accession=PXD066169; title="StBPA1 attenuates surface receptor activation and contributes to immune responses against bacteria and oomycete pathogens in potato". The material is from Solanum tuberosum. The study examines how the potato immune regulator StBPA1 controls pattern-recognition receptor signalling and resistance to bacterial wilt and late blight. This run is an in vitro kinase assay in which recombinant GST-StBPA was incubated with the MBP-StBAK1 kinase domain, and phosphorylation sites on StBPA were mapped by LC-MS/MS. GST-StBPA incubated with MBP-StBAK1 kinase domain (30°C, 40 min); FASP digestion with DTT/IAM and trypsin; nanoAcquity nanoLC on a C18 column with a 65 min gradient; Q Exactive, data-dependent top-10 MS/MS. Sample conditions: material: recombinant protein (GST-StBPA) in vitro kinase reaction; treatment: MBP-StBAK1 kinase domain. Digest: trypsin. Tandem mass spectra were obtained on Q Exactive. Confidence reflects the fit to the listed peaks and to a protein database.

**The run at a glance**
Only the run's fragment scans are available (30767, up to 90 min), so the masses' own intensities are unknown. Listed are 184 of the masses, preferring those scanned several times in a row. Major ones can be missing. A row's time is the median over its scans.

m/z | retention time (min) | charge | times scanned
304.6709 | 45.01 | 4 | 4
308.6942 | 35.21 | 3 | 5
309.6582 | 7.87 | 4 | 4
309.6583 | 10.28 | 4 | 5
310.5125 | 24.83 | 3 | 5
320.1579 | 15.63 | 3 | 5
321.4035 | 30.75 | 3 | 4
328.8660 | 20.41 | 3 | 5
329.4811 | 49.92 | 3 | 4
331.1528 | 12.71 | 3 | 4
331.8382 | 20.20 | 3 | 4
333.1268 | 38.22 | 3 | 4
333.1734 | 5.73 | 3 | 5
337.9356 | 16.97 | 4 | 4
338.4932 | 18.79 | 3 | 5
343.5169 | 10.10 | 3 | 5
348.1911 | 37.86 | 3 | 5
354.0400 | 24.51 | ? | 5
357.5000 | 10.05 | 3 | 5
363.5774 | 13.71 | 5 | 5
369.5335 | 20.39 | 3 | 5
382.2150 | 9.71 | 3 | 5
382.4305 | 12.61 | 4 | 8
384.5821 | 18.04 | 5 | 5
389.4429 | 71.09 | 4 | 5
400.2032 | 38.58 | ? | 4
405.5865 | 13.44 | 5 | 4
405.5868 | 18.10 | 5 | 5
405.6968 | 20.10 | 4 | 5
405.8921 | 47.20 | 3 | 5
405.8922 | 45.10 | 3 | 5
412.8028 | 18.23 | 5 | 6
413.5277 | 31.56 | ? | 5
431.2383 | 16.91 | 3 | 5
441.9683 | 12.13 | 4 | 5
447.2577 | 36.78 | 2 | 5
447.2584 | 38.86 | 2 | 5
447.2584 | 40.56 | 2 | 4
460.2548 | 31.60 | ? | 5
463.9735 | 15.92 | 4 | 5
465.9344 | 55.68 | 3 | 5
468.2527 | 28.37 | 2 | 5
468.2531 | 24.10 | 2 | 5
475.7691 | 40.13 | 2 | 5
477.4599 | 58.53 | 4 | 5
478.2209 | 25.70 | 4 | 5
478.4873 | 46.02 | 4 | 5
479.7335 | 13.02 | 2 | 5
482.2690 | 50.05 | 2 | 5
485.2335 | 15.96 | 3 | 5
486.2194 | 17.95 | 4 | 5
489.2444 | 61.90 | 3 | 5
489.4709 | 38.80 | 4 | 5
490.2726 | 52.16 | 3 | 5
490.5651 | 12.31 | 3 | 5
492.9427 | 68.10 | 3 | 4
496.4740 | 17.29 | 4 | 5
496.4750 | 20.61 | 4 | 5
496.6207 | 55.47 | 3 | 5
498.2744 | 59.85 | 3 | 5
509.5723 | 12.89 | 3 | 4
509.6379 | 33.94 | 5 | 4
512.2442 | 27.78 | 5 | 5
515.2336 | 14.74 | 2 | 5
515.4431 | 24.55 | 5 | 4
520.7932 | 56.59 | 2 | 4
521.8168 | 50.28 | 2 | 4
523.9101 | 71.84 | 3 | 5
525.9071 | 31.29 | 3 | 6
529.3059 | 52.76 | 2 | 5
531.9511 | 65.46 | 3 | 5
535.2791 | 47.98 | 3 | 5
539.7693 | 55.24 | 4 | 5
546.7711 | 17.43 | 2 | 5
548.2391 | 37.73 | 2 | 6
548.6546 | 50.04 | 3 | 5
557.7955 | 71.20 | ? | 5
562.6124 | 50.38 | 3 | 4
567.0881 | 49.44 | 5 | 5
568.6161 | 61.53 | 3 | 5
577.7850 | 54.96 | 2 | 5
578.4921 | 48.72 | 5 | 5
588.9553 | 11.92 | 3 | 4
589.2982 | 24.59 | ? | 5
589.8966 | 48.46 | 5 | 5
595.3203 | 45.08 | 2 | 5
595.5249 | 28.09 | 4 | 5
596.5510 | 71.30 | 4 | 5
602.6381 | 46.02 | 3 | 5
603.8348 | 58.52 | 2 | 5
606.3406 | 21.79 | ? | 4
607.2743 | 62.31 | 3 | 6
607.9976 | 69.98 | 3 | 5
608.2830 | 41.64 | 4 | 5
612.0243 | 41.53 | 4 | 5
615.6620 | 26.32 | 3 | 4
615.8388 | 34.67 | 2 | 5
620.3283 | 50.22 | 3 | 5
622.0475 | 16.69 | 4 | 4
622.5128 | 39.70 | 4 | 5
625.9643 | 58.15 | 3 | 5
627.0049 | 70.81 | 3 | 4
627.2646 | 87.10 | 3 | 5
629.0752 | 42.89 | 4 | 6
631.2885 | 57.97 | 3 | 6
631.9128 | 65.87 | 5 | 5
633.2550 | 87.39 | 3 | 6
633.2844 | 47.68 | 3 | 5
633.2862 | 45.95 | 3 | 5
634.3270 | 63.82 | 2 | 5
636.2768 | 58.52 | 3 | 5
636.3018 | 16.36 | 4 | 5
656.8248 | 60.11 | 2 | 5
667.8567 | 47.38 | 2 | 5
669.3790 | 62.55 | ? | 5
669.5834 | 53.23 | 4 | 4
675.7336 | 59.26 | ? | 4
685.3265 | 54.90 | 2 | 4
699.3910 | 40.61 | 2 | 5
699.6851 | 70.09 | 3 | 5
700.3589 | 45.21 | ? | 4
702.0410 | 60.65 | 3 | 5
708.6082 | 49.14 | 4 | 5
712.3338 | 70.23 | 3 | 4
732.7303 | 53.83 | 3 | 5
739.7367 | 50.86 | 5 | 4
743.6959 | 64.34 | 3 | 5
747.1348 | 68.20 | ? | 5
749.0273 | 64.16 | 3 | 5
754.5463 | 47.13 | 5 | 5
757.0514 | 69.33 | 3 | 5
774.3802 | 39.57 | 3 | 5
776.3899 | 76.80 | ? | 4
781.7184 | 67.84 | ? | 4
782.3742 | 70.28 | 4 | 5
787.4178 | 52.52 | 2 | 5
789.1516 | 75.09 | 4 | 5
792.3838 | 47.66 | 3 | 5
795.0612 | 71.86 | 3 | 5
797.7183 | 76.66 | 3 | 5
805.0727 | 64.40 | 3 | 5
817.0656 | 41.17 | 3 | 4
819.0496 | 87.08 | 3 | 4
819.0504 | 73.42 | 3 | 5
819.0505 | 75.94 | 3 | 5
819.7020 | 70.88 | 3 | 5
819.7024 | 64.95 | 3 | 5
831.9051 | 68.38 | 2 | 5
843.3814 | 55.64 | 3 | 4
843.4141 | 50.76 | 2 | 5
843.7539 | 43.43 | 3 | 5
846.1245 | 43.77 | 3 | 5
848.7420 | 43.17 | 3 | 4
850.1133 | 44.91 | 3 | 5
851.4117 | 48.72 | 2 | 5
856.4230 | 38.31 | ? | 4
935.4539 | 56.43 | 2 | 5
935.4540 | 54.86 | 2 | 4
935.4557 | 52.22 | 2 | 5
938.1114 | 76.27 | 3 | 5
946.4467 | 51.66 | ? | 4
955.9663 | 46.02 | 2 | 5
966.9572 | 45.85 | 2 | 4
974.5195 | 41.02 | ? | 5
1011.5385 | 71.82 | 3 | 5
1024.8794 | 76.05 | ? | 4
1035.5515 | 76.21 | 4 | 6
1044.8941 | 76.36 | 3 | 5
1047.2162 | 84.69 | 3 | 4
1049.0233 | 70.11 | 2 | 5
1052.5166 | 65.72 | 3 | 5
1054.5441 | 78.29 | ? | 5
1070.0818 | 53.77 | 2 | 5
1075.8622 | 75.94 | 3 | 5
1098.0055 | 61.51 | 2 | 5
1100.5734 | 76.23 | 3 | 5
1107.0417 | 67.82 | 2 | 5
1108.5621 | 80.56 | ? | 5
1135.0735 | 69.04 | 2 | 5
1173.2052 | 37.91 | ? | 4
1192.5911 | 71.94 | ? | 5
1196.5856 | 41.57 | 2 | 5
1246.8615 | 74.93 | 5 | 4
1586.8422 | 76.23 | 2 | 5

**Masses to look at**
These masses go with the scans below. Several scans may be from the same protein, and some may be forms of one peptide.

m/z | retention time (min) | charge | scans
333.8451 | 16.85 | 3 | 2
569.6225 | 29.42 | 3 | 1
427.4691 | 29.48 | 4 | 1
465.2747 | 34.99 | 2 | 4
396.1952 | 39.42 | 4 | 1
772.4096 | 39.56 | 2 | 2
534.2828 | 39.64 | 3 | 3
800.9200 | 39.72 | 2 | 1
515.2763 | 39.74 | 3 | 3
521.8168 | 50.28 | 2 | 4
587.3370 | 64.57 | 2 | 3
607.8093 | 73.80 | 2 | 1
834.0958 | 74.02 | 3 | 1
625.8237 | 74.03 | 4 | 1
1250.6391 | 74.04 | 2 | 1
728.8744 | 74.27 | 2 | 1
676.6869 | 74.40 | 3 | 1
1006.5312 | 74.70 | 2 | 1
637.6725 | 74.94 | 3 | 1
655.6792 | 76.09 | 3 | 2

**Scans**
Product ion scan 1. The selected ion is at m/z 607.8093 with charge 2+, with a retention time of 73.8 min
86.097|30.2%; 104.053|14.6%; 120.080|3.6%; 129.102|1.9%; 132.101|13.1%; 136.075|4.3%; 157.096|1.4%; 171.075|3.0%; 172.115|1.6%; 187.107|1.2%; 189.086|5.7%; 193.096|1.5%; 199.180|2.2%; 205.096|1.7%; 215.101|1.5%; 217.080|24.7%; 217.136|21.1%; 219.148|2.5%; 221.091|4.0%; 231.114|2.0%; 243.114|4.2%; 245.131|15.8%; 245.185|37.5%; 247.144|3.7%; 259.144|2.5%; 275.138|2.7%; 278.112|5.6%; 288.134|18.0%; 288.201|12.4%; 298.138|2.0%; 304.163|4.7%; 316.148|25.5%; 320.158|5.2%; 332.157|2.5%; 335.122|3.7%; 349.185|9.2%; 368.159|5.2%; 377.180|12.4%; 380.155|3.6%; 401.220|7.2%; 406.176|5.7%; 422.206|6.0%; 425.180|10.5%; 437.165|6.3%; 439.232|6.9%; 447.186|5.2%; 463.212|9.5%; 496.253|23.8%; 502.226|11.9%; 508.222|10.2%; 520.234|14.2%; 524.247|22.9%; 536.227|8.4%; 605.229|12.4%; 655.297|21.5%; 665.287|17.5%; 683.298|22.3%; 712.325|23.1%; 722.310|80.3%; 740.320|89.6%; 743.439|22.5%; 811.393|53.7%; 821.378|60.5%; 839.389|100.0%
Sequences that fit:
- TDVFGYGVMLL (prob. 0.99)
Annotation:
86.10 imm(L/I)
104.05 imm(M)
120.08 imm(F)
129.10 int. GV-CO
132.10 y1
136.08 imm(Y)
157.10 int. GV
187.11 int. DV-CO
189.09 a2
193.10 int. GY-CO
205.10 int. FG
215.10 int. DV
217.08 b2
217.14 int. ML-CO
219.15 int. VF-CO
221.09 int. GY
231.11 int. VM
245.13 int. ML
245.19 y2
247.14 int. VF
278.11 int. GYG
288.13 int. GVM
298.14 b3-H2O
304.16 int. VFG
316.15 b3
320.16 int. YGV
368.16 int. FGY
377.18 int. GYGV
401.22 int. GVML
425.18 int. FGYG
463.21 b4
502.23 b5-H2O
520.23 b5
665.29 b6-H2O
683.30 b6
712.33 a7
722.31 b7-H2O
740.32 b7
811.39 a8
821.38 b8-H2O
839.39 b8

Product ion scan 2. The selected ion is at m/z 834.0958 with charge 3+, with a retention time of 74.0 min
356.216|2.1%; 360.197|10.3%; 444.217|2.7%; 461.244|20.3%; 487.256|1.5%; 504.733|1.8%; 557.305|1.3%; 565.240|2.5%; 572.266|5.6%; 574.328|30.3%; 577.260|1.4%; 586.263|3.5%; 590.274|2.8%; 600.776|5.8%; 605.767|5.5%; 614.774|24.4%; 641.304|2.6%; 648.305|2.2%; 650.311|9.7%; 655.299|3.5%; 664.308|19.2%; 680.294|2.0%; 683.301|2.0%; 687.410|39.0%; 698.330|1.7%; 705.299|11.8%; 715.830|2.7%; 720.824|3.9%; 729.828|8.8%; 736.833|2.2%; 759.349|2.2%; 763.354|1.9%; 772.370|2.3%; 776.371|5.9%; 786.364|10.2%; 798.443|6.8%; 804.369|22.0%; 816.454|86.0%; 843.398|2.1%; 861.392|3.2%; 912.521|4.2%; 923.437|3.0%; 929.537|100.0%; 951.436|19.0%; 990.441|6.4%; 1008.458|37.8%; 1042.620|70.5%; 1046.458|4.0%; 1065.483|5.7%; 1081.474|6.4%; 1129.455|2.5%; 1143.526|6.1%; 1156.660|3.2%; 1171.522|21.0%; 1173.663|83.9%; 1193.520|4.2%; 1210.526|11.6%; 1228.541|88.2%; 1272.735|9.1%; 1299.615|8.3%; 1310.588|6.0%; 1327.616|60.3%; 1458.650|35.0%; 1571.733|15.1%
Sequences that fit:
- SSEK(cam)TDVFGYGVMLLELITGQR (prob. 0.60)
- SSE(cam)KTDVFGYGVMLLELITGQR (prob. 0.10)
- something unlisted (prob. 0.30)
These differ only in where the modification sits.
Annotation, assuming the first:
356.22 int. LLE
360.20 y3
444.22 y4-NH3
461.24 y4
487.26 int. MLLE
504.73 b9 2+
557.31 y5-NH3
572.27 b5-H2O
574.33 y5
577.26 b10-H2O 2+
586.26 b10 2+
590.27 b5
605.77 b11-H2O 2+
614.77 b11 2+
655.30 b12-H2O 2+
664.31 b12 2+
687.41 y6
705.30 b6
720.82 b13-H2O 2+
729.83 b13 2+
776.37 a7
786.36 b14 2+
798.44 y7-H2O
804.37 b7
816.45 y7
923.44 a8
929.54 y8
951.44 b8
990.44 b9-H2O
1008.46 b9
1042.62 y9
1143.53 a10
1171.52 b10
1173.66 y10
1210.53 b11-H2O
1228.54 b11
1272.74 y11
1299.62 a12
1310.59 b12-NH3
1327.62 b12
1458.65 b13
1571.73 b14

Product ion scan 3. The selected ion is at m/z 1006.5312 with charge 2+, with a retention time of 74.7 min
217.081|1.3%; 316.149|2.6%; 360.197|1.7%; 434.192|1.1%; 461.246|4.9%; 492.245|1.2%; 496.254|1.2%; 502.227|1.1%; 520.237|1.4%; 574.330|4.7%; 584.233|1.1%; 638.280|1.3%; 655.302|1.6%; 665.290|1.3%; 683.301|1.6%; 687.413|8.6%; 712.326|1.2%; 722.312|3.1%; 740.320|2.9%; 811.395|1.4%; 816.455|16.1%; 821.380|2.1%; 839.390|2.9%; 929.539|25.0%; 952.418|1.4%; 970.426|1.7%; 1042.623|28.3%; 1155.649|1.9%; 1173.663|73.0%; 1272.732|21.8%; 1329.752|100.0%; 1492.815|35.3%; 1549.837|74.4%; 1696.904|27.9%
Against scan 1, this peptide measures about 797.44 Da heavier. The peaks in common include that scan's b2, b3, b5, b6, b7 and b8. Moved by the same mass: scan 1's y1 to 929.54 (y8 here), y2 to 1042.62 (y9 here).
Sequences that fit:
- TDVFGYGVMLLELITGQR (prob. 0.99)
Annotation:
217.08 b2
316.15 b3
360.20 y3
461.25 y4
492.25 a5
502.23 b5-H2O
520.24 b5
574.33 y5
655.30 a6
665.29 b6-H2O
683.30 b6
687.41 y6
712.33 a7
722.31 b7-H2O
740.32 b7
811.40 a8
816.46 y7
821.38 b8-H2O
839.39 b8
929.54 y8
952.42 b9-H2O
970.43 b9
1042.62 y9
1155.65 y10-H2O
1173.66 y10
1272.73 y11
1329.75 y12
1492.82 y13
1549.84 y14
1696.90 y15

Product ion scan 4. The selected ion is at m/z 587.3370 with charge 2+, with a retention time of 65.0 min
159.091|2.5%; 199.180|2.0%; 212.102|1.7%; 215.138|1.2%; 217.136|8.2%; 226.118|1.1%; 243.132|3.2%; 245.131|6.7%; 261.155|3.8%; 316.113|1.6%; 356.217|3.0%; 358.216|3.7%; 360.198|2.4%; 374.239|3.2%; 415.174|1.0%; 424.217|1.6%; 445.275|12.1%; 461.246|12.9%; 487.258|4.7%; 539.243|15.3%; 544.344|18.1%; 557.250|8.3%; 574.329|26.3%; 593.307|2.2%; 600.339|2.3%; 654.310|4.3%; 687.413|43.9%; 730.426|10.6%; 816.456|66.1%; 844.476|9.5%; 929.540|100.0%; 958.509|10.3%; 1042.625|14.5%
Relative to scan 3, this peptide measures about 838.39 Da lighter. Recurring here: scan 3's y3, y4, y5, y6, y7, y8 and y9.
Sequences that fit:
- MLLELITGQR (prob. 0.99)
Annotation:
215.14 int. IT
217.14 a2
243.13 int. LE
245.13 b2
356.22 int. LLE
358.22 b3
360.20 y3
461.25 y4
487.26 b4
574.33 y5
600.34 b5
687.41 y6
816.46 y7
929.54 y8
1042.63 y9

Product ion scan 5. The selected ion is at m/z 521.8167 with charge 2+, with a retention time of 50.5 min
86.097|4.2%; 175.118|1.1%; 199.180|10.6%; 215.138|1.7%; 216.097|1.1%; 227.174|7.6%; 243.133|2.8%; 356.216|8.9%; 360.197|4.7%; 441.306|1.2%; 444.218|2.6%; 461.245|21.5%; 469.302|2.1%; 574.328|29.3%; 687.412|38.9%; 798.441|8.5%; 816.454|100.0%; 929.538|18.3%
Compared with scan 4, the neutral mass is about 131.04 Da lighter. The peaks in common include scan 4's y3, y4, y5, y6, y7 and y8. Shifted by that mass: that scan's b3 to 227.17 (b2 here), b4 to 356.22 (b3 here), b5 to 469.30 (b4 here).
Sequences that fit:
- LLELITGQR (prob. 0.99)
Annotation:
86.10 imm(L/I)
175.12 y1
199.18 a2
215.14 int. IT
227.17 b2
243.13 int. LE
356.22 b3
360.20 y3
441.31 a4
444.22 y4-NH3
461.25 y4
469.30 b4
574.33 y5
687.41 y6
798.44 y7-H2O
816.45 y7
929.54 y8

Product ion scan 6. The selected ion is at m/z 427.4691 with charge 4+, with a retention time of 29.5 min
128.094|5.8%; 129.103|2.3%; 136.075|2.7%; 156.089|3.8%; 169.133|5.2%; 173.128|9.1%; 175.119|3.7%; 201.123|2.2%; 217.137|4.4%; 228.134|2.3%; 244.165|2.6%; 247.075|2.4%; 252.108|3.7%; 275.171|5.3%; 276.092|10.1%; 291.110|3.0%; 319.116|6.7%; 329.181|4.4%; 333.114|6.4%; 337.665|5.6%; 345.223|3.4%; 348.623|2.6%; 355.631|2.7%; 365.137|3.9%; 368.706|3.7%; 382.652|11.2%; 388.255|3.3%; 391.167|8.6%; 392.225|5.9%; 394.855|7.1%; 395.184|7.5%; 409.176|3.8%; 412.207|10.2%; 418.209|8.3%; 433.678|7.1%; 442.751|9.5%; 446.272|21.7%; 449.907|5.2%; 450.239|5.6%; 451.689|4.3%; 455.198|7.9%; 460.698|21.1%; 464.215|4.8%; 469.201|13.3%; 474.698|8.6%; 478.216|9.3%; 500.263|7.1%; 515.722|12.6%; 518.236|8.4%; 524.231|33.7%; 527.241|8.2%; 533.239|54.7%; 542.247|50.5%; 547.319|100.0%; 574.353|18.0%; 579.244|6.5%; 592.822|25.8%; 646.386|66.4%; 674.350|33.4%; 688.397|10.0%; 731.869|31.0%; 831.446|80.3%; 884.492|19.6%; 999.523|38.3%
Sequences that fit:
- LMDYK(cam)DTHVTTAVR (prob. 0.90)
Annotation:
136.08 imm(Y)
173.13 int. VT-CO
175.12 y1
201.12 int. VT
217.14 a2
247.08 int. MD
345.22 y3
392.23 y7 2+
442.75 y8 2+
446.27 y4
449.91 y11 3+
450.24 y11 3+ iso1
464.22 int. DYK(cam)
500.26 y9 2+
547.32 y5
592.82 y10 2+
646.39 y6
674.35 y11 2+
731.87 y12 2+
884.49 y8
999.52 y9

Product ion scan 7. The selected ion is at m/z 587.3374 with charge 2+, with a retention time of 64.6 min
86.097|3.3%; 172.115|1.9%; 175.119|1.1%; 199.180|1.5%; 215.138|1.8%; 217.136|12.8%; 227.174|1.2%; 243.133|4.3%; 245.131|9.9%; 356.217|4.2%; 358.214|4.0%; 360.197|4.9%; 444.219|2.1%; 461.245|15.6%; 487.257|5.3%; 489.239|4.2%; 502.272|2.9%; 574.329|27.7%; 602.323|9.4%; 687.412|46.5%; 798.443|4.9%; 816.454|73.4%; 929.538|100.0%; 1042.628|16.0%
Same precursor as scan 4 and at about the same time. Recurring here: that scan's b4, y3, y4, y5, y6, y7, y8 and y9.
Sequences that fit:
- MLLELITGQR (prob. 0.99)
Annotation:
86.10 imm(L/I)
175.12 y1
199.18 int. LL-CO
215.14 int. IT
217.14 a2
227.17 int. LL
243.13 int. LE
245.13 b2
356.22 int. LLE
358.21 b3
360.20 y3
444.22 y4-NH3
461.25 y4
487.26 b4
574.33 y5
687.41 y6
798.44 y7-H2O
816.45 y7
929.54 y8
1042.63 y9

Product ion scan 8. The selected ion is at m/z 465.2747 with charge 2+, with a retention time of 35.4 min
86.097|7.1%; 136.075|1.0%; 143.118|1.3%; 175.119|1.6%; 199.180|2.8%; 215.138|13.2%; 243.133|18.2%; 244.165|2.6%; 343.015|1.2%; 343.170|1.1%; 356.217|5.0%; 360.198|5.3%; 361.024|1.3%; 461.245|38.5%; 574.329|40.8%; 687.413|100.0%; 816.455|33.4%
Against scan 5, this peptide measures about 113.08 Da lighter. Shared peaks include scan 5's y1, y3, y4, y5, y6 and y7. Moved by the same mass: that scan's b3 to 243.13 (b2 here), b4 to 356.22 (b3 here).
Sequences that fit:
- LELITGQR (prob. 0.99)
Annotation:
86.10 imm(L/I)
175.12 y1
215.14 a2
243.13 b2
343.17 y3-NH3
356.22 b3
360.20 y3
461.25 y4
574.33 y5
687.41 y6
816.46 y7

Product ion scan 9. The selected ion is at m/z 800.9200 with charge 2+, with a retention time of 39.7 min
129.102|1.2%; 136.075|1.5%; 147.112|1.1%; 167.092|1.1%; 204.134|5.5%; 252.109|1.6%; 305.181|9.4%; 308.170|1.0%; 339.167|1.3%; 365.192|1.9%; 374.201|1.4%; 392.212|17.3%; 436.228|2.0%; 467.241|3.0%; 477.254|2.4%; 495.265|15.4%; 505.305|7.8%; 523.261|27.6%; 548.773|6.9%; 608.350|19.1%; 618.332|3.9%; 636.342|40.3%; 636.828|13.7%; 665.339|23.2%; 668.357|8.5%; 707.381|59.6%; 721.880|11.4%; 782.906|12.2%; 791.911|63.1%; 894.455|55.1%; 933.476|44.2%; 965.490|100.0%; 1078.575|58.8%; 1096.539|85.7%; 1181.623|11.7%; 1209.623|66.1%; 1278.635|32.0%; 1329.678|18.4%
Sequences that fit:
- GTIGH(cam)IAPEYLSTGK (prob. 0.90)
Annotation:
129.10 y1-H2O
136.08 imm(Y)
147.11 y1
204.13 y2
252.11 int. GH(cam)
305.18 y3
308.17 int. H(cam)I
365.19 int. IGH(cam)
374.20 y4-H2O
392.21 y4
436.23 int. GH(cam)IA
467.24 b9 2+
495.27 a5
523.26 b5
548.77 b10 2+
608.35 a6
618.33 b6-H2O
636.34 b6
636.83 y11 2+
665.34 y12 2+
668.36 y6
707.38 b7
721.88 y13 2+
791.91 precursor-H2O 2+
894.46 y8
933.48 b9
965.49 y9
1078.58 y10
1096.54 b10
1181.62 a11
1209.62 b11
1278.64 b12-H2O
1329.68 y12

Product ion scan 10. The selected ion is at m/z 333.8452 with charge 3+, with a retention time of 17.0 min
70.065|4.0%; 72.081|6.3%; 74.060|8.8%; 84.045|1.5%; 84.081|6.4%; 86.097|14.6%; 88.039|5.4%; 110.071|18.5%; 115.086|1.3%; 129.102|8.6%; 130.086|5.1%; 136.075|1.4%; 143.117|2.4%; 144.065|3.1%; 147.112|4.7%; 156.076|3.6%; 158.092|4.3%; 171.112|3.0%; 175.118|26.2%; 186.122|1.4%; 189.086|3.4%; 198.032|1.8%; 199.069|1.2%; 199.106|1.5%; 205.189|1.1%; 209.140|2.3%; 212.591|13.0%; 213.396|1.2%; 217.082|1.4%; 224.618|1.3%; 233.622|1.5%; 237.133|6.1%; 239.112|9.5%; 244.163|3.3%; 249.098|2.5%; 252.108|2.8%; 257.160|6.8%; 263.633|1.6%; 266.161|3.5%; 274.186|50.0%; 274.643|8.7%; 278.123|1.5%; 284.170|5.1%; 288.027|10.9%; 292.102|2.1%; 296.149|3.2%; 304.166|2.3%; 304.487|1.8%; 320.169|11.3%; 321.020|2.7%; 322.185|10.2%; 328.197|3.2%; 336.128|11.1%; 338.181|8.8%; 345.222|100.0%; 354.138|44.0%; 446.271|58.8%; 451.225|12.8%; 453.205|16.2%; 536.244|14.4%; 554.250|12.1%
Relative to scan 6, the neutral mass is about 707.33 Da lighter. The peaks in common include that scan's y1, y3 and y4.
Sequences that fit:
- DTHVTTAVR (prob. 0.99)
Annotation:
72.08 imm(V)
74.06 imm(T)
88.04 a1
110.07 imm(H)
143.12 int. AV-CO
158.09 y1-NH3
171.11 int. AV
175.12 y1
189.09 a2
199.07 b2-H2O
209.14 int. HV-CO
217.08 b2
237.13 int. HV
239.11 int. TH
257.16 y2-NH3
274.19 y2
320.17 int. THV-H2O
328.20 y3-NH3
336.13 b3-H2O
338.18 int. THV
345.22 y3
354.14 b3
446.27 y4
453.21 b4
536.24 b5-H2O
554.25 b5

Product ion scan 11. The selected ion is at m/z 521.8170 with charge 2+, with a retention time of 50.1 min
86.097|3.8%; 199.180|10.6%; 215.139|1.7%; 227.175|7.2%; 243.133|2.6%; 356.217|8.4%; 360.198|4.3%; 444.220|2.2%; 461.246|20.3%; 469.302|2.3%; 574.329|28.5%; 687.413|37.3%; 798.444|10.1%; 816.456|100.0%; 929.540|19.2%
Same precursor as scan 5 and at about the same time. Recurring here: scan 5's b3, b4, y3, y4, y5, y6, y7 and y8.
Sequences that fit:
- LLELITGQR (prob. 0.99)
Annotation:
86.10 imm(L/I)
199.18 a2
215.14 int. IT
227.18 b2
243.13 int. LE
356.22 b3
360.20 y3
444.22 y4-NH3
461.25 y4
469.30 b4
574.33 y5
687.41 y6
798.44 y7-H2O
816.46 y7
929.54 y8

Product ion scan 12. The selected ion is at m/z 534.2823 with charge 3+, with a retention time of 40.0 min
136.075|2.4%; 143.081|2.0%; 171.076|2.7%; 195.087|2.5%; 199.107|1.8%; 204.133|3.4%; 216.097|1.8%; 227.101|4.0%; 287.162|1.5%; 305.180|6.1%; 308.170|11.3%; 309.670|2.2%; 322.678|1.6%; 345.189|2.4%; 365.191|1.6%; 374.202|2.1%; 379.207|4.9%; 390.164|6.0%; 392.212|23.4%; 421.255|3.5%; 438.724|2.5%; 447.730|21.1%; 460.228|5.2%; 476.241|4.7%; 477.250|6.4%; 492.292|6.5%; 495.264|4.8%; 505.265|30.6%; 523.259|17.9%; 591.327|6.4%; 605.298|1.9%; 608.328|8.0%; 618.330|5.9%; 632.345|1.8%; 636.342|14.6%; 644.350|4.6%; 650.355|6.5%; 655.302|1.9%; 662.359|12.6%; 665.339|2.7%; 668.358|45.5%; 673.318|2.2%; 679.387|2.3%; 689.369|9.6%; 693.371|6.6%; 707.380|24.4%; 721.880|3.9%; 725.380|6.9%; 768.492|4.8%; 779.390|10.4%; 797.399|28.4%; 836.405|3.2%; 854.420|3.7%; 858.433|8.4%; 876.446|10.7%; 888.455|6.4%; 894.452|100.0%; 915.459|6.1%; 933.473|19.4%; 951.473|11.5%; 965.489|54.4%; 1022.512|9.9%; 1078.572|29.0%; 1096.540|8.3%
Same neutral mass as scan 9, in a different charge state and at about the same time. A modification may sit on another residue here, which would move the fragments between the two sites. Shared peaks include scan 9's b10, y2, y3, y4, y6, y8, y9 and y10.
Sequences that fit:
- (cam)-GTIGHIAPEYLSTGK (prob. 0.70)
- something unlisted (prob. 0.30)
Annotation:
136.08 imm(Y)
195.09 int. GH
199.11 int. PE-CO
204.13 y2
216.10 b2
227.10 int. PE
305.18 y3
308.17 int. IGH
309.67 b6-H2O 2+
345.19 b7-H2O 2+
374.20 y4-H2O
379.21 int. GHIA
390.16 int. PEY
392.21 y4
421.26 int. IGHI
438.72 y8-H2O 2+
447.73 y8 2+
495.26 a5
523.26 b5
618.33 b6-H2O
636.34 b6
668.36 y6
679.39 a7
689.37 b7-H2O
693.37 y13 2+
707.38 b7
779.39 y7-H2O
797.40 y7
876.45 y8-H2O
894.45 y8
915.46 b9-H2O
933.47 b9
965.49 y9
1078.57 y10
1096.54 b10

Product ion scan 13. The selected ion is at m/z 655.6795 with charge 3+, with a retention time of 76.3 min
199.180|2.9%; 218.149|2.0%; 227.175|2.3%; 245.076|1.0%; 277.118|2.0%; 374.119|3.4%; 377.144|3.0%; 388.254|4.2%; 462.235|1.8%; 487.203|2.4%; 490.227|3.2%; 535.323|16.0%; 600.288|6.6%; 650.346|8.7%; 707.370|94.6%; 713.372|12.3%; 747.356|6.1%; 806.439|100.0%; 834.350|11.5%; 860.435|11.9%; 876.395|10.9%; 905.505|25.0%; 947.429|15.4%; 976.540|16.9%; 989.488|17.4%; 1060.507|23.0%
Sequences that fit:
- ILLDEEFEAVVGDFGLAK (prob. 0.99)
Annotation:
199.18 a2
218.15 y2
227.18 b2
245.08 int. DE
277.12 int. EF
374.12 int. DEE
377.14 int. GDFG
388.25 y4
487.20 int. LDEE
535.32 y5
650.35 y6
707.37 y7
713.37 b6
747.36 y14-NH3 2+
806.44 y8
860.44 b7
905.51 y9
976.54 y10
989.49 b8
1060.51 b9

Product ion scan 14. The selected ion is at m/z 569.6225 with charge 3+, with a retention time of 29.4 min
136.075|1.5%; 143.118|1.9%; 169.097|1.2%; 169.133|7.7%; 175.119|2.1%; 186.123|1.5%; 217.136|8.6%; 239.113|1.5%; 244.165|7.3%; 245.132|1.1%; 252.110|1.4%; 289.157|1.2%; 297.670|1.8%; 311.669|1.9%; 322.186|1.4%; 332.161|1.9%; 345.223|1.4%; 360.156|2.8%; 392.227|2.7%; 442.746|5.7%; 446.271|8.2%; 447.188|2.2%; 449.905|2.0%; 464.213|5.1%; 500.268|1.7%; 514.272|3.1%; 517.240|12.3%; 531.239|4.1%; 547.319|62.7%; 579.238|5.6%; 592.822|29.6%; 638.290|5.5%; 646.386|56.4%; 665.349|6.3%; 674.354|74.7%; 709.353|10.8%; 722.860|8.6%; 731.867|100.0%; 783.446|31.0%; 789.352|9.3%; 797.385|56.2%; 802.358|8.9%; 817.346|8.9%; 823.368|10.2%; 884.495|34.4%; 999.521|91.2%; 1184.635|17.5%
Same neutral mass as scan 6, in a different charge state and at about the same time. Shared peaks include scan 6's y8, y8 2+, y9, y9 2+, y10 2+, y11 2+, y11 3+ and y12 2+.
Sequences that fit:
- LMDYK(cam)DTHVTTAVR (prob. 0.90)
Annotation:
136.08 imm(Y)
175.12 y1
217.14 a2
239.11 int. TH
245.13 b2
332.16 a3
345.22 y3
360.16 b3
392.23 y7 2+
442.75 y8 2+
446.27 y4
449.91 y11 3+
464.21 int. DYK(cam)
500.27 y9 2+
531.24 b8 2+
547.32 y5
579.24 int. DYK(cam)D
592.82 y10 2+
646.39 y6
665.35 y11-H2O 2+
674.35 y11 2+
722.86 y12-H2O 2+
731.87 y12 2+
783.45 y7
797.39 y13 2+
823.37 b6
884.50 y8
999.52 y9
1184.64 y10

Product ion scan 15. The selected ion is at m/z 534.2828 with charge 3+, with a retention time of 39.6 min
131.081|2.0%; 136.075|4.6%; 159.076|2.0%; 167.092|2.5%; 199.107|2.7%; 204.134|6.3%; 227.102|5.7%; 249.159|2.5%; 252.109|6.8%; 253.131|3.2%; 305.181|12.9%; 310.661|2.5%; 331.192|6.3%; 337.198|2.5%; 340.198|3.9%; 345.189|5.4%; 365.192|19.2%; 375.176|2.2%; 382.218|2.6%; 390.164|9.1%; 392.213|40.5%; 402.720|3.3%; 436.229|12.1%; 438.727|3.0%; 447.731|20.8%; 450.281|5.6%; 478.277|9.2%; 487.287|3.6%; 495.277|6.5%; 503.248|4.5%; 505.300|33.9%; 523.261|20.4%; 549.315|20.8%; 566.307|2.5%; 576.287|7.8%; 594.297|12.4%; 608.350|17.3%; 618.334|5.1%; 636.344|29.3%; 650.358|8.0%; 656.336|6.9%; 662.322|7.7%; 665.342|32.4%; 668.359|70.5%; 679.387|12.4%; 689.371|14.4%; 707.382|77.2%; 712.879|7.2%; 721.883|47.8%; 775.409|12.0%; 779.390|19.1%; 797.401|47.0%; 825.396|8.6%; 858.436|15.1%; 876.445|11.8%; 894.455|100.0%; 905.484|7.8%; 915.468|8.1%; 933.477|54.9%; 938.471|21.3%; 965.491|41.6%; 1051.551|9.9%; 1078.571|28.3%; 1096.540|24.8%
The same neutral mass as scan 9, in a different charge state and at about the same time. The peaks in common include scan 9's y3, y4, y6, y8, y9, y10, y12 2+ and y13 2+.
Sequences that fit:
- GTIGH(cam)IAPEYLSTGK (prob. 0.75)
- something unlisted (prob. 0.25)
Annotation:
131.08 a2
136.08 imm(Y)
159.08 b2
199.11 int. PE-CO
204.13 y2
227.10 int. PE
252.11 int. GH(cam)
253.13 b5-H2O 2+
305.18 y3
345.19 b7-H2O 2+
365.19 int. IGH(cam)
390.16 int. PEY
392.21 y4
402.72 b8 2+
436.23 int. GH(cam)IA
438.73 y8-H2O 2+
447.73 y8 2+
478.28 int. IGH(cam)I
487.29 y5-H2O
503.25 int. PEYL
505.30 y5
523.26 b5
608.35 a6
618.33 b6-H2O
636.34 b6
656.34 y12-H2O 2+
665.34 y12 2+
668.36 y6
679.39 a7
689.37 b7-H2O
707.38 b7
712.88 y13-H2O 2+
721.88 y13 2+
779.39 y7-H2O
797.40 y7
876.45 y8-H2O
894.46 y8
905.48 a9
915.47 b9-H2O
933.48 b9
965.49 y9
1078.57 y10
1096.54 b10

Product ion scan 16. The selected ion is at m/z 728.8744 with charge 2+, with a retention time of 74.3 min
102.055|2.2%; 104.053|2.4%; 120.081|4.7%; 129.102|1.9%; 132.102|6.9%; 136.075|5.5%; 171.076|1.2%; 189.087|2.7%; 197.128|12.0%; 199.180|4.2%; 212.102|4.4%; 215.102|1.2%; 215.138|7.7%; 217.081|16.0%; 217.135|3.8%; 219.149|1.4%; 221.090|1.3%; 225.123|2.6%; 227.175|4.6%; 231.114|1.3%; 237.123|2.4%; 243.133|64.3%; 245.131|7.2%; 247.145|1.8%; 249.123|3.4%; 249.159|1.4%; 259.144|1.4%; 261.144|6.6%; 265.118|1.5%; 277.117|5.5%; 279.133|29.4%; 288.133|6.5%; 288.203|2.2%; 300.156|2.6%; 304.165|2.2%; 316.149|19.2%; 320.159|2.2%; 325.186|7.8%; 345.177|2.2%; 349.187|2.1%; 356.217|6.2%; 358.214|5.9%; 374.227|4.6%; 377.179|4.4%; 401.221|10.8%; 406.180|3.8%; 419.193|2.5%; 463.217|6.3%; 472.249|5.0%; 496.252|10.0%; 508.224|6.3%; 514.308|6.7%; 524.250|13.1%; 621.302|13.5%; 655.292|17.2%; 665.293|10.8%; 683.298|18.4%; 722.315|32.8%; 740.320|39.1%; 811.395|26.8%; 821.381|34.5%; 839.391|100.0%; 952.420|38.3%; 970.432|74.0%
Relative to scan 1, the neutral mass is about 242.13 Da heavier. The peaks in common include scan 1's b2, b3, b4, b6, b7, b8 and y1.
Sequences that fit:
- TDVFGYGVMLLEL (prob. 0.99)
Annotation:
102.06 imm(E)
104.05 imm(M)
120.08 imm(F)
132.10 y1
136.08 imm(Y)
189.09 a2
199.18 int. LL-CO
215.10 int. DV
217.08 b2
217.14 int. ML-CO
219.15 int. VF-CO
221.09 int. GY
227.18 int. LL
231.11 int. VM
243.13 y2-H2O
245.13 int. ML
247.15 int. VF
261.14 y2
304.17 int. VFG
316.15 b3
320.16 int. YGV
356.22 y3-H2O
358.21 int. MLL
374.23 y3
377.18 int. GYGV
401.22 int. GVML
419.19 int. DVFG
463.22 b4
665.29 b6-H2O
683.30 b6
722.32 b7-H2O
740.32 b7
811.40 a8
821.38 b8-H2O
839.39 b8
952.42 b9-H2O
970.43 b9

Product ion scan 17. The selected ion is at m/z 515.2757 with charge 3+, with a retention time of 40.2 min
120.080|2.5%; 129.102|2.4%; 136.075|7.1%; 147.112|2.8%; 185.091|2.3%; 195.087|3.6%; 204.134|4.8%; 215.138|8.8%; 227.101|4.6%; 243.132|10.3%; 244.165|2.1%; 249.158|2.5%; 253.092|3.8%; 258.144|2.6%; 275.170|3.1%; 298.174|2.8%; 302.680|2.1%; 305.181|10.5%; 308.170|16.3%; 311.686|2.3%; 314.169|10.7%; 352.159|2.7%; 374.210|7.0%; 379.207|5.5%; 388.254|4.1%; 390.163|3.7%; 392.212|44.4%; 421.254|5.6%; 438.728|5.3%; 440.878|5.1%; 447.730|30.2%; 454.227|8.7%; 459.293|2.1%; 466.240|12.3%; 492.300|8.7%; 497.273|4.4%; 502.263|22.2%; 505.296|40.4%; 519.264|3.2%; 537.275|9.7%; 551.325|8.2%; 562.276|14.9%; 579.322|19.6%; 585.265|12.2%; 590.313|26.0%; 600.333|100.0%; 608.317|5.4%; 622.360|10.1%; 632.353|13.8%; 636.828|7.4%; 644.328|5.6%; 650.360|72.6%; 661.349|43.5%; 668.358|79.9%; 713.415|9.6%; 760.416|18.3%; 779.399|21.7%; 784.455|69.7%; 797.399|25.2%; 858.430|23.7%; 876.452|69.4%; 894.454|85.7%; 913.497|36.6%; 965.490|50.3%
Relative to scan 9, the neutral mass is about 57.02 Da lighter. The peaks in common include that scan's y1, y2, y3, y4, y6, y8 and y9. Moved by the same mass, divided by the ion's charge: scan 9's b5 to 466.24, b6 to 579.32, b7 to 650.36, b9 to 876.45, b9 2+ to 438.73.
Sequences that fit:
- GTIGHIAPEYLSTGK (prob. 0.99)
Annotation:
129.10 y1-H2O
136.08 imm(Y)
147.11 y1
195.09 int. GH
204.13 y2
215.14 int. TI
227.10 int. PE
244.17 a3
305.18 y3
308.17 int. IGH
374.21 b8 2+
379.21 int. GHIA
390.16 int. PEY
392.21 y4
421.25 int. IGHI
438.73 b9 2+
447.73 y8 2+
466.24 b5
505.30 y5
551.33 a6
579.32 b6
608.32 y11 2+
622.36 a7
632.35 b7-H2O
636.83 y12 2+
650.36 b7
668.36 y6
797.40 y7
876.45 b9
894.45 y8
965.49 y9

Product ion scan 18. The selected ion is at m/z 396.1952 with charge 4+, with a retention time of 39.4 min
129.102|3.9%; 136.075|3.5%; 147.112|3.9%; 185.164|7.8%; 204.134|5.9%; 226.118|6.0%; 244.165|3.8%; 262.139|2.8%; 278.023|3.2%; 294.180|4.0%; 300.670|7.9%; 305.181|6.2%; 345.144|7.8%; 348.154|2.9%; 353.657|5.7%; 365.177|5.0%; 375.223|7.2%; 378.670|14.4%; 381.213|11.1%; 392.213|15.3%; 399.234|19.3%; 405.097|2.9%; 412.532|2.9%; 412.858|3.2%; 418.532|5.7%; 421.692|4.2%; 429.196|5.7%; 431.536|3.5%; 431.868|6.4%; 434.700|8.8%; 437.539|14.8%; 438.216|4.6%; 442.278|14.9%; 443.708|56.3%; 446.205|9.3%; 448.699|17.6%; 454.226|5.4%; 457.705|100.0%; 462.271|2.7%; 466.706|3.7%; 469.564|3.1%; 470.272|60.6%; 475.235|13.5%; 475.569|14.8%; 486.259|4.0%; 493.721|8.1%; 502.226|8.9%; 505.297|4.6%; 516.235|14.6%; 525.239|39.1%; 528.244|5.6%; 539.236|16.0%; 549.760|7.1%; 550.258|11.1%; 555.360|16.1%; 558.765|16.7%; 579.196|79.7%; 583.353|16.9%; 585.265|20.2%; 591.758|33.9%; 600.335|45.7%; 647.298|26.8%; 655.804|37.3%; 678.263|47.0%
Relative to scan 9, this peptide measures about 19.07 Da lighter. The peaks in common include that scan's y1, y2, y3 and y4. Shifted by that mass, divided by the ion's charge: that scan's b9 2+ to 457.71, b10 2+ to 539.24, y12 2+ to 655.80.
Sequences that fit:
- GTIGHIAPEYLSTGK, carrying a calcium ion in place of two protons (+37.947 Da) at an undetermined site (prob. 0.90)
Annotation:
129.10 y1-H2O
136.08 imm(Y)
147.11 y1
204.13 y2
244.17 a3
305.18 y3
392.21 y4
418.53 y11 3+
437.54 y12 3+
448.70 b9-H2O 2+
457.71 b9 2+
466.71 y8 2+
475.24 y13 3+
475.57 y13 3+ iso1
502.23 y9 2+
505.30 y5
539.24 b10 2+
549.76 y10-H2O 2+
558.77 y10 2+
647.30 y12-NH3 2+
655.80 y12 2+

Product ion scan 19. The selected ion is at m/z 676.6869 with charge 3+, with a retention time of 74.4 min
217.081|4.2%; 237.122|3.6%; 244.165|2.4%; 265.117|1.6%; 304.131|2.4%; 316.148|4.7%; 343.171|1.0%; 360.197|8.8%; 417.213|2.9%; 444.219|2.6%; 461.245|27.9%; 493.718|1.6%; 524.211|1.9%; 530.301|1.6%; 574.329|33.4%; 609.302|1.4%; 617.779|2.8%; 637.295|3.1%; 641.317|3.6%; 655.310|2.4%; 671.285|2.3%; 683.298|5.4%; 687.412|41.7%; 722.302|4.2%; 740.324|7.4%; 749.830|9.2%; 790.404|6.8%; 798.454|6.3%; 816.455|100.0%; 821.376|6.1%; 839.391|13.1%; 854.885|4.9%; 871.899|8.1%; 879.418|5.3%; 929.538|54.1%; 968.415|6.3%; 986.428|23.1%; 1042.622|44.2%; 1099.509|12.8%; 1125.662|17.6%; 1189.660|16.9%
Compared with scan 3, the neutral mass is about 15.99 Da heavier. Recurring here: scan 3's b8, y3, y4, y5, y6, y7, y8 and y9. Shifted by that mass: scan 3's b9 to 986.43, y10 to 1189.66.
Sequences that fit:
- TDVFGYGVM(ox)LLELITGQR (prob. 0.99)
Annotation:
217.08 b2
304.13 int. GVM(ox)
316.15 b3
343.17 y3-NH3
360.20 y3
417.21 int. GVM(ox)L
444.22 y4-NH3
461.25 y4
574.33 y5
655.31 a6
683.30 b6
687.41 y6
740.32 b7
816.46 y7
821.38 b8-H2O
839.39 b8
929.54 y8
968.42 b9-H2O
986.43 b9
1042.62 y9
1099.51 b10
1125.66 y10-CH4SO
1189.66 y10

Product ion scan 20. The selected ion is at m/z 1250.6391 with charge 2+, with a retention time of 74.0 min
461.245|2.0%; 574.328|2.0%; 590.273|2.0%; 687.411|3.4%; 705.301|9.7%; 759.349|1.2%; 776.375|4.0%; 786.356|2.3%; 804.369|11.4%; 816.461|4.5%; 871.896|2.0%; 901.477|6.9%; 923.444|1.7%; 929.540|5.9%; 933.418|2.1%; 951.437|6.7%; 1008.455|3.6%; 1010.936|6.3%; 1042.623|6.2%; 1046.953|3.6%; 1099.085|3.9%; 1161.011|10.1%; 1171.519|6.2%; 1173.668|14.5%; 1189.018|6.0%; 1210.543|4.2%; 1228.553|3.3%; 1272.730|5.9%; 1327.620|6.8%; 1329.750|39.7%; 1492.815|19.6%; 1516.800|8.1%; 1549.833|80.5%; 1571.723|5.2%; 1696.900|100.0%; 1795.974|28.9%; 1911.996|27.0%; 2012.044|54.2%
Against scan 3, the neutral mass is about 488.22 Da heavier. The peaks in common include scan 3's y8, y9, y10, y11, y12, y13, y14 and y15. Shifted by that mass: that scan's b2 to 705.30 (b6 here), b3 to 804.37 (b7 here), b5 to 1008.46 (b9 here), b6 to 1171.52 (b10 here), b7 to 1228.55 (b11 here).
Sequences that fit:
- SSEK(cam)TDVFGYGVMLLELITGQR (prob. 0.65)
- (cam)-SSEKTDVFGYGVMLLELITGQR (prob. 0.10)
- something unlisted (prob. 0.25)
These differ only in where the modification sits.
Annotation, assuming the first:
461.25 y4
574.33 y5
590.27 b5
687.41 y6
705.30 b6
776.38 a7
786.36 b7-H2O
804.37 b7
816.46 y7
923.44 a8
929.54 y8
933.42 b8-H2O
951.44 b8
1008.46 b9
1042.62 y9
1099.09 y19 2+
1171.52 b10
1173.67 y10
1210.54 b11-H2O
1228.55 b11
1272.73 y11
1327.62 b12
1329.75 y12
1492.82 y13
1549.83 y14
1571.72 b14
1696.90 y15
1795.97 y16
2012.04 y18

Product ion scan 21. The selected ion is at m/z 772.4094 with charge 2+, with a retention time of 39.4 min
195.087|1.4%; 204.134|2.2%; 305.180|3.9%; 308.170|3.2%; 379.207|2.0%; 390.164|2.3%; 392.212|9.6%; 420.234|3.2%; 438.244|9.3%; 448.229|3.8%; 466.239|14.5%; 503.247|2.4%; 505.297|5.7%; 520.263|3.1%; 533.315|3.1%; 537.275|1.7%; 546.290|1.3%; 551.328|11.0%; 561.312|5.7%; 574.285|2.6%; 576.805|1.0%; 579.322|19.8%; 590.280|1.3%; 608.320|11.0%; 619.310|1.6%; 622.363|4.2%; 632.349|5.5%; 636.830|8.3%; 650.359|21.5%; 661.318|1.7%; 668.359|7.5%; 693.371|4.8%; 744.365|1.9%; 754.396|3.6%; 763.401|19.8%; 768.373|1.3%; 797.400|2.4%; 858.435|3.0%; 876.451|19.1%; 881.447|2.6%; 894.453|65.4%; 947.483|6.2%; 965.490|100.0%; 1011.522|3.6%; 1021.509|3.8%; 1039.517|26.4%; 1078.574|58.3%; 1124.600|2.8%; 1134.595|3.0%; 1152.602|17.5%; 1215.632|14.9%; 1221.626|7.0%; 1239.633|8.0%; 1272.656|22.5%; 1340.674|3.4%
Same neutral mass as scan 17, at another charge. The peaks in common include scan 17's y4, y5, y6, y7, y8, y9, y11 2+ and y12 2+.
Sequences that fit:
- GTIGHIAPEYLSTGK (prob. 0.99)
Annotation:
195.09 int. GH
204.13 y2
305.18 y3
308.17 int. IGH
379.21 int. GHIA
390.16 int. PEY
392.21 y4
438.24 a5
448.23 b5-H2O
466.24 b5
503.25 int. PEYL
505.30 y5
520.26 b10 2+
551.33 a6
561.31 b6-H2O
576.81 b11 2+
579.32 b6
590.28 int. PEYLS
608.32 y11 2+
622.36 a7
632.35 b7-H2O
636.83 y12 2+
650.36 b7
668.36 y6
693.37 y13 2+
763.40 precursor-H2O 2+
797.40 y7
858.44 b9-H2O
876.45 b9
894.45 y8
947.48 y9-H2O
965.49 y9
1011.52 a10
1021.51 b10-H2O
1039.52 b10
1078.57 y10
1124.60 a11
1134.60 b11-H2O
1152.60 b11
1215.63 y11
1221.63 b12-H2O
1239.63 b12
1272.66 y12
1340.67 b13

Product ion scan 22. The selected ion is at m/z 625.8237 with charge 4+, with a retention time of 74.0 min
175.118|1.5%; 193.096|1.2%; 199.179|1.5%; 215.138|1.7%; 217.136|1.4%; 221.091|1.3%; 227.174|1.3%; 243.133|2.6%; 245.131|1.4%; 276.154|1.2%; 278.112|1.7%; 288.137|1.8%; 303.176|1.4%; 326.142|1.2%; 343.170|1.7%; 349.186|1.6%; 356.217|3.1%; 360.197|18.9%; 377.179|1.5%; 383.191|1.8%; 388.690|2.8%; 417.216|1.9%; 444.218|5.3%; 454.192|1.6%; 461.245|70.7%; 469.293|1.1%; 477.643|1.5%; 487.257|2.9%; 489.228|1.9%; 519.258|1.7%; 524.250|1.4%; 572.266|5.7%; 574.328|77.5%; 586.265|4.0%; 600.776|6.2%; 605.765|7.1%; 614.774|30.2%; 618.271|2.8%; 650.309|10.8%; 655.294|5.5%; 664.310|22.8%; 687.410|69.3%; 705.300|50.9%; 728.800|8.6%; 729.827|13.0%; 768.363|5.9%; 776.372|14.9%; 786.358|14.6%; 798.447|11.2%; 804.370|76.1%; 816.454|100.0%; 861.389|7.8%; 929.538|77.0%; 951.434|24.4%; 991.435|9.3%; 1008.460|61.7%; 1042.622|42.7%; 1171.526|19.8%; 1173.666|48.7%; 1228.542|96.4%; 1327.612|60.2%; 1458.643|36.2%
Compared with scan 3, this peptide measures about 488.22 Da heavier. The peaks in common include that scan's y3, y4, y5, y6, y7, y8, y9 and y10. Shifted by that mass: that scan's b2 to 705.30 (b6 here), b3 to 804.37 (b7 here), b5 to 1008.46 (b9 here), b6 to 1171.53 (b10 here), b7 to 1228.54 (b11 here).
Sequences that fit:
- SSEK(cam)TDVFGYGVMLLELITGQR (prob. 0.60)
- SSE(cam)KTDVFGYGVMLLELITGQR (prob. 0.10)
- something unlisted (prob. 0.30)
These differ only in where the modification sits.
Annotation, assuming the first:
175.12 y1
193.10 int. GY-CO
199.18 int. LL-CO
215.14 int. IT
217.14 int. ML-CO
221.09 int. GY
227.17 int. LL
243.13 int. LE
245.13 int. ML
278.11 int. GYG
288.14 int. GVM
303.18 y2
343.17 y3-NH3
356.22 int. LLE
360.20 y3
377.18 int. GYGV
444.22 y4-NH3
461.25 y4
487.26 int. MLLE
489.23 b4
572.27 b5-H2O
574.33 y5
586.27 b10 2+
605.77 b11-H2O 2+
614.77 b11 2+
664.31 b12 2+
687.41 y6
705.30 b6
729.83 b13 2+
776.37 a7
786.36 b7-H2O
798.45 y7-H2O
804.37 b7
816.45 y7
929.54 y8
951.43 b8
991.44 b9-NH3
1008.46 b9
1042.62 y9
1171.53 b10
1173.67 y10
1228.54 b11
1327.61 b12
1458.64 b13

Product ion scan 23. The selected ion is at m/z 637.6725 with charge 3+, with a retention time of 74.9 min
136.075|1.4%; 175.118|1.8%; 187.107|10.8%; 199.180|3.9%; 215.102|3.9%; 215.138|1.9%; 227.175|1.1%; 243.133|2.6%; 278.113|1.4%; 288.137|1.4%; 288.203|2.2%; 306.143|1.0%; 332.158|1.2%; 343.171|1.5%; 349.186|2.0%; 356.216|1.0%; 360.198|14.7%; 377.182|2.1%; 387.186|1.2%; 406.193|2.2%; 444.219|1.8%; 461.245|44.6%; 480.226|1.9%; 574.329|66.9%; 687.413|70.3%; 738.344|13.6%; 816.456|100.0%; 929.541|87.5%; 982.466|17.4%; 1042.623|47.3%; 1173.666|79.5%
Relative to scan 3, this peptide measures about 101.05 Da lighter. Recurring here: scan 3's y3, y4, y5, y6, y7, y8, y9 and y10. Shifted by that mass: scan 3's b3 to 215.10 (b2 here), b8 to 738.34 (b7 here).
Sequences that fit:
- DVFGYGVMLLELITGQR (prob. 0.99)
Annotation:
136.08 imm(Y)
175.12 y1
187.11 a2
199.18 int. LL-CO
215.10 b2
215.14 int. IT
227.18 int. LL
243.13 int. LE
278.11 int. GYG
288.14 int. GVM
343.17 y3-NH3
356.22 int. LLE
360.20 y3
377.18 int. GYGV
444.22 y4-NH3
461.25 y4
574.33 y5
687.41 y6
738.34 b7
816.46 y7
929.54 y8
982.47 b9
1042.62 y9
1173.67 y10

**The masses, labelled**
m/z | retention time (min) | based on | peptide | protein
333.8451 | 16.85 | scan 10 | DTHVTTAVR | SERK3A
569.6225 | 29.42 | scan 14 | LMDYK(cam)DTHVTTAVR | SERK3A
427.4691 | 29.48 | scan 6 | LMDYK(cam)DTHVTTAVR | SERK3A
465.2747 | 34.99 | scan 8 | LELITGQR | SERK3A
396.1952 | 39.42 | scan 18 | GTIGHIAPEYLSTGK plus a calcium ion in place of two protons (+37.947 Da), site not determined | SERK3A
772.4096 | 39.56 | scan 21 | GTIGHIAPEYLSTGK | SERK3A
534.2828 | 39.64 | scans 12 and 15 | GTIGH(cam)IAPEYLSTGK (uncertain) | SERK3A, if the peptide is right
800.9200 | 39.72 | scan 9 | GTIGH(cam)IAPEYLSTGK | SERK3A
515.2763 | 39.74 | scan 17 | GTIGHIAPEYLSTGK | SERK3A
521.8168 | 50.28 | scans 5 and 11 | LLELITGQR | SERK3A
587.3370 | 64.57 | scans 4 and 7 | MLLELITGQR | SERK3A
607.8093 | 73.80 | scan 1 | TDVFGYGVMLL | SERK3A
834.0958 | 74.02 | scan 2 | SSEK(cam)TDVFGYGVMLLELITGQR (uncertain) | SERK3A, if the peptide is right
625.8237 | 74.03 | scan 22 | SSEK(cam)TDVFGYGVMLLELITGQR (uncertain) | SERK3A, if the peptide is right
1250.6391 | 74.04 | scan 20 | SSEK(cam)TDVFGYGVMLLELITGQR (uncertain) | SERK3A, if the peptide is right
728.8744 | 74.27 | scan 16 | TDVFGYGVMLLEL | SERK3A
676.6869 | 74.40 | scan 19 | TDVFGYGVM(ox)LLELITGQR | SERK3A
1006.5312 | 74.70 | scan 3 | TDVFGYGVMLLELITGQR | SERK3A
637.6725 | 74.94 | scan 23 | DVFGYGVMLLELITGQR | SERK3A
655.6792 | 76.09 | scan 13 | ILLDEEFEAVVGDFGLAK | SERK3A

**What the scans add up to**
- Scans 1, 3, 4, 5, 6, 7, 8, 9, 10, 11, 13, 14, 16, 17, 18, 19, 21 and 23: 11 peptides of non-specific serine/threonine protein kinase (SERK3A, A0A060IW76). These scans cover residues 424-470 and 475-492 of its 615 residues. Scans 2, 12, 15, 20 and 22 may belong here too.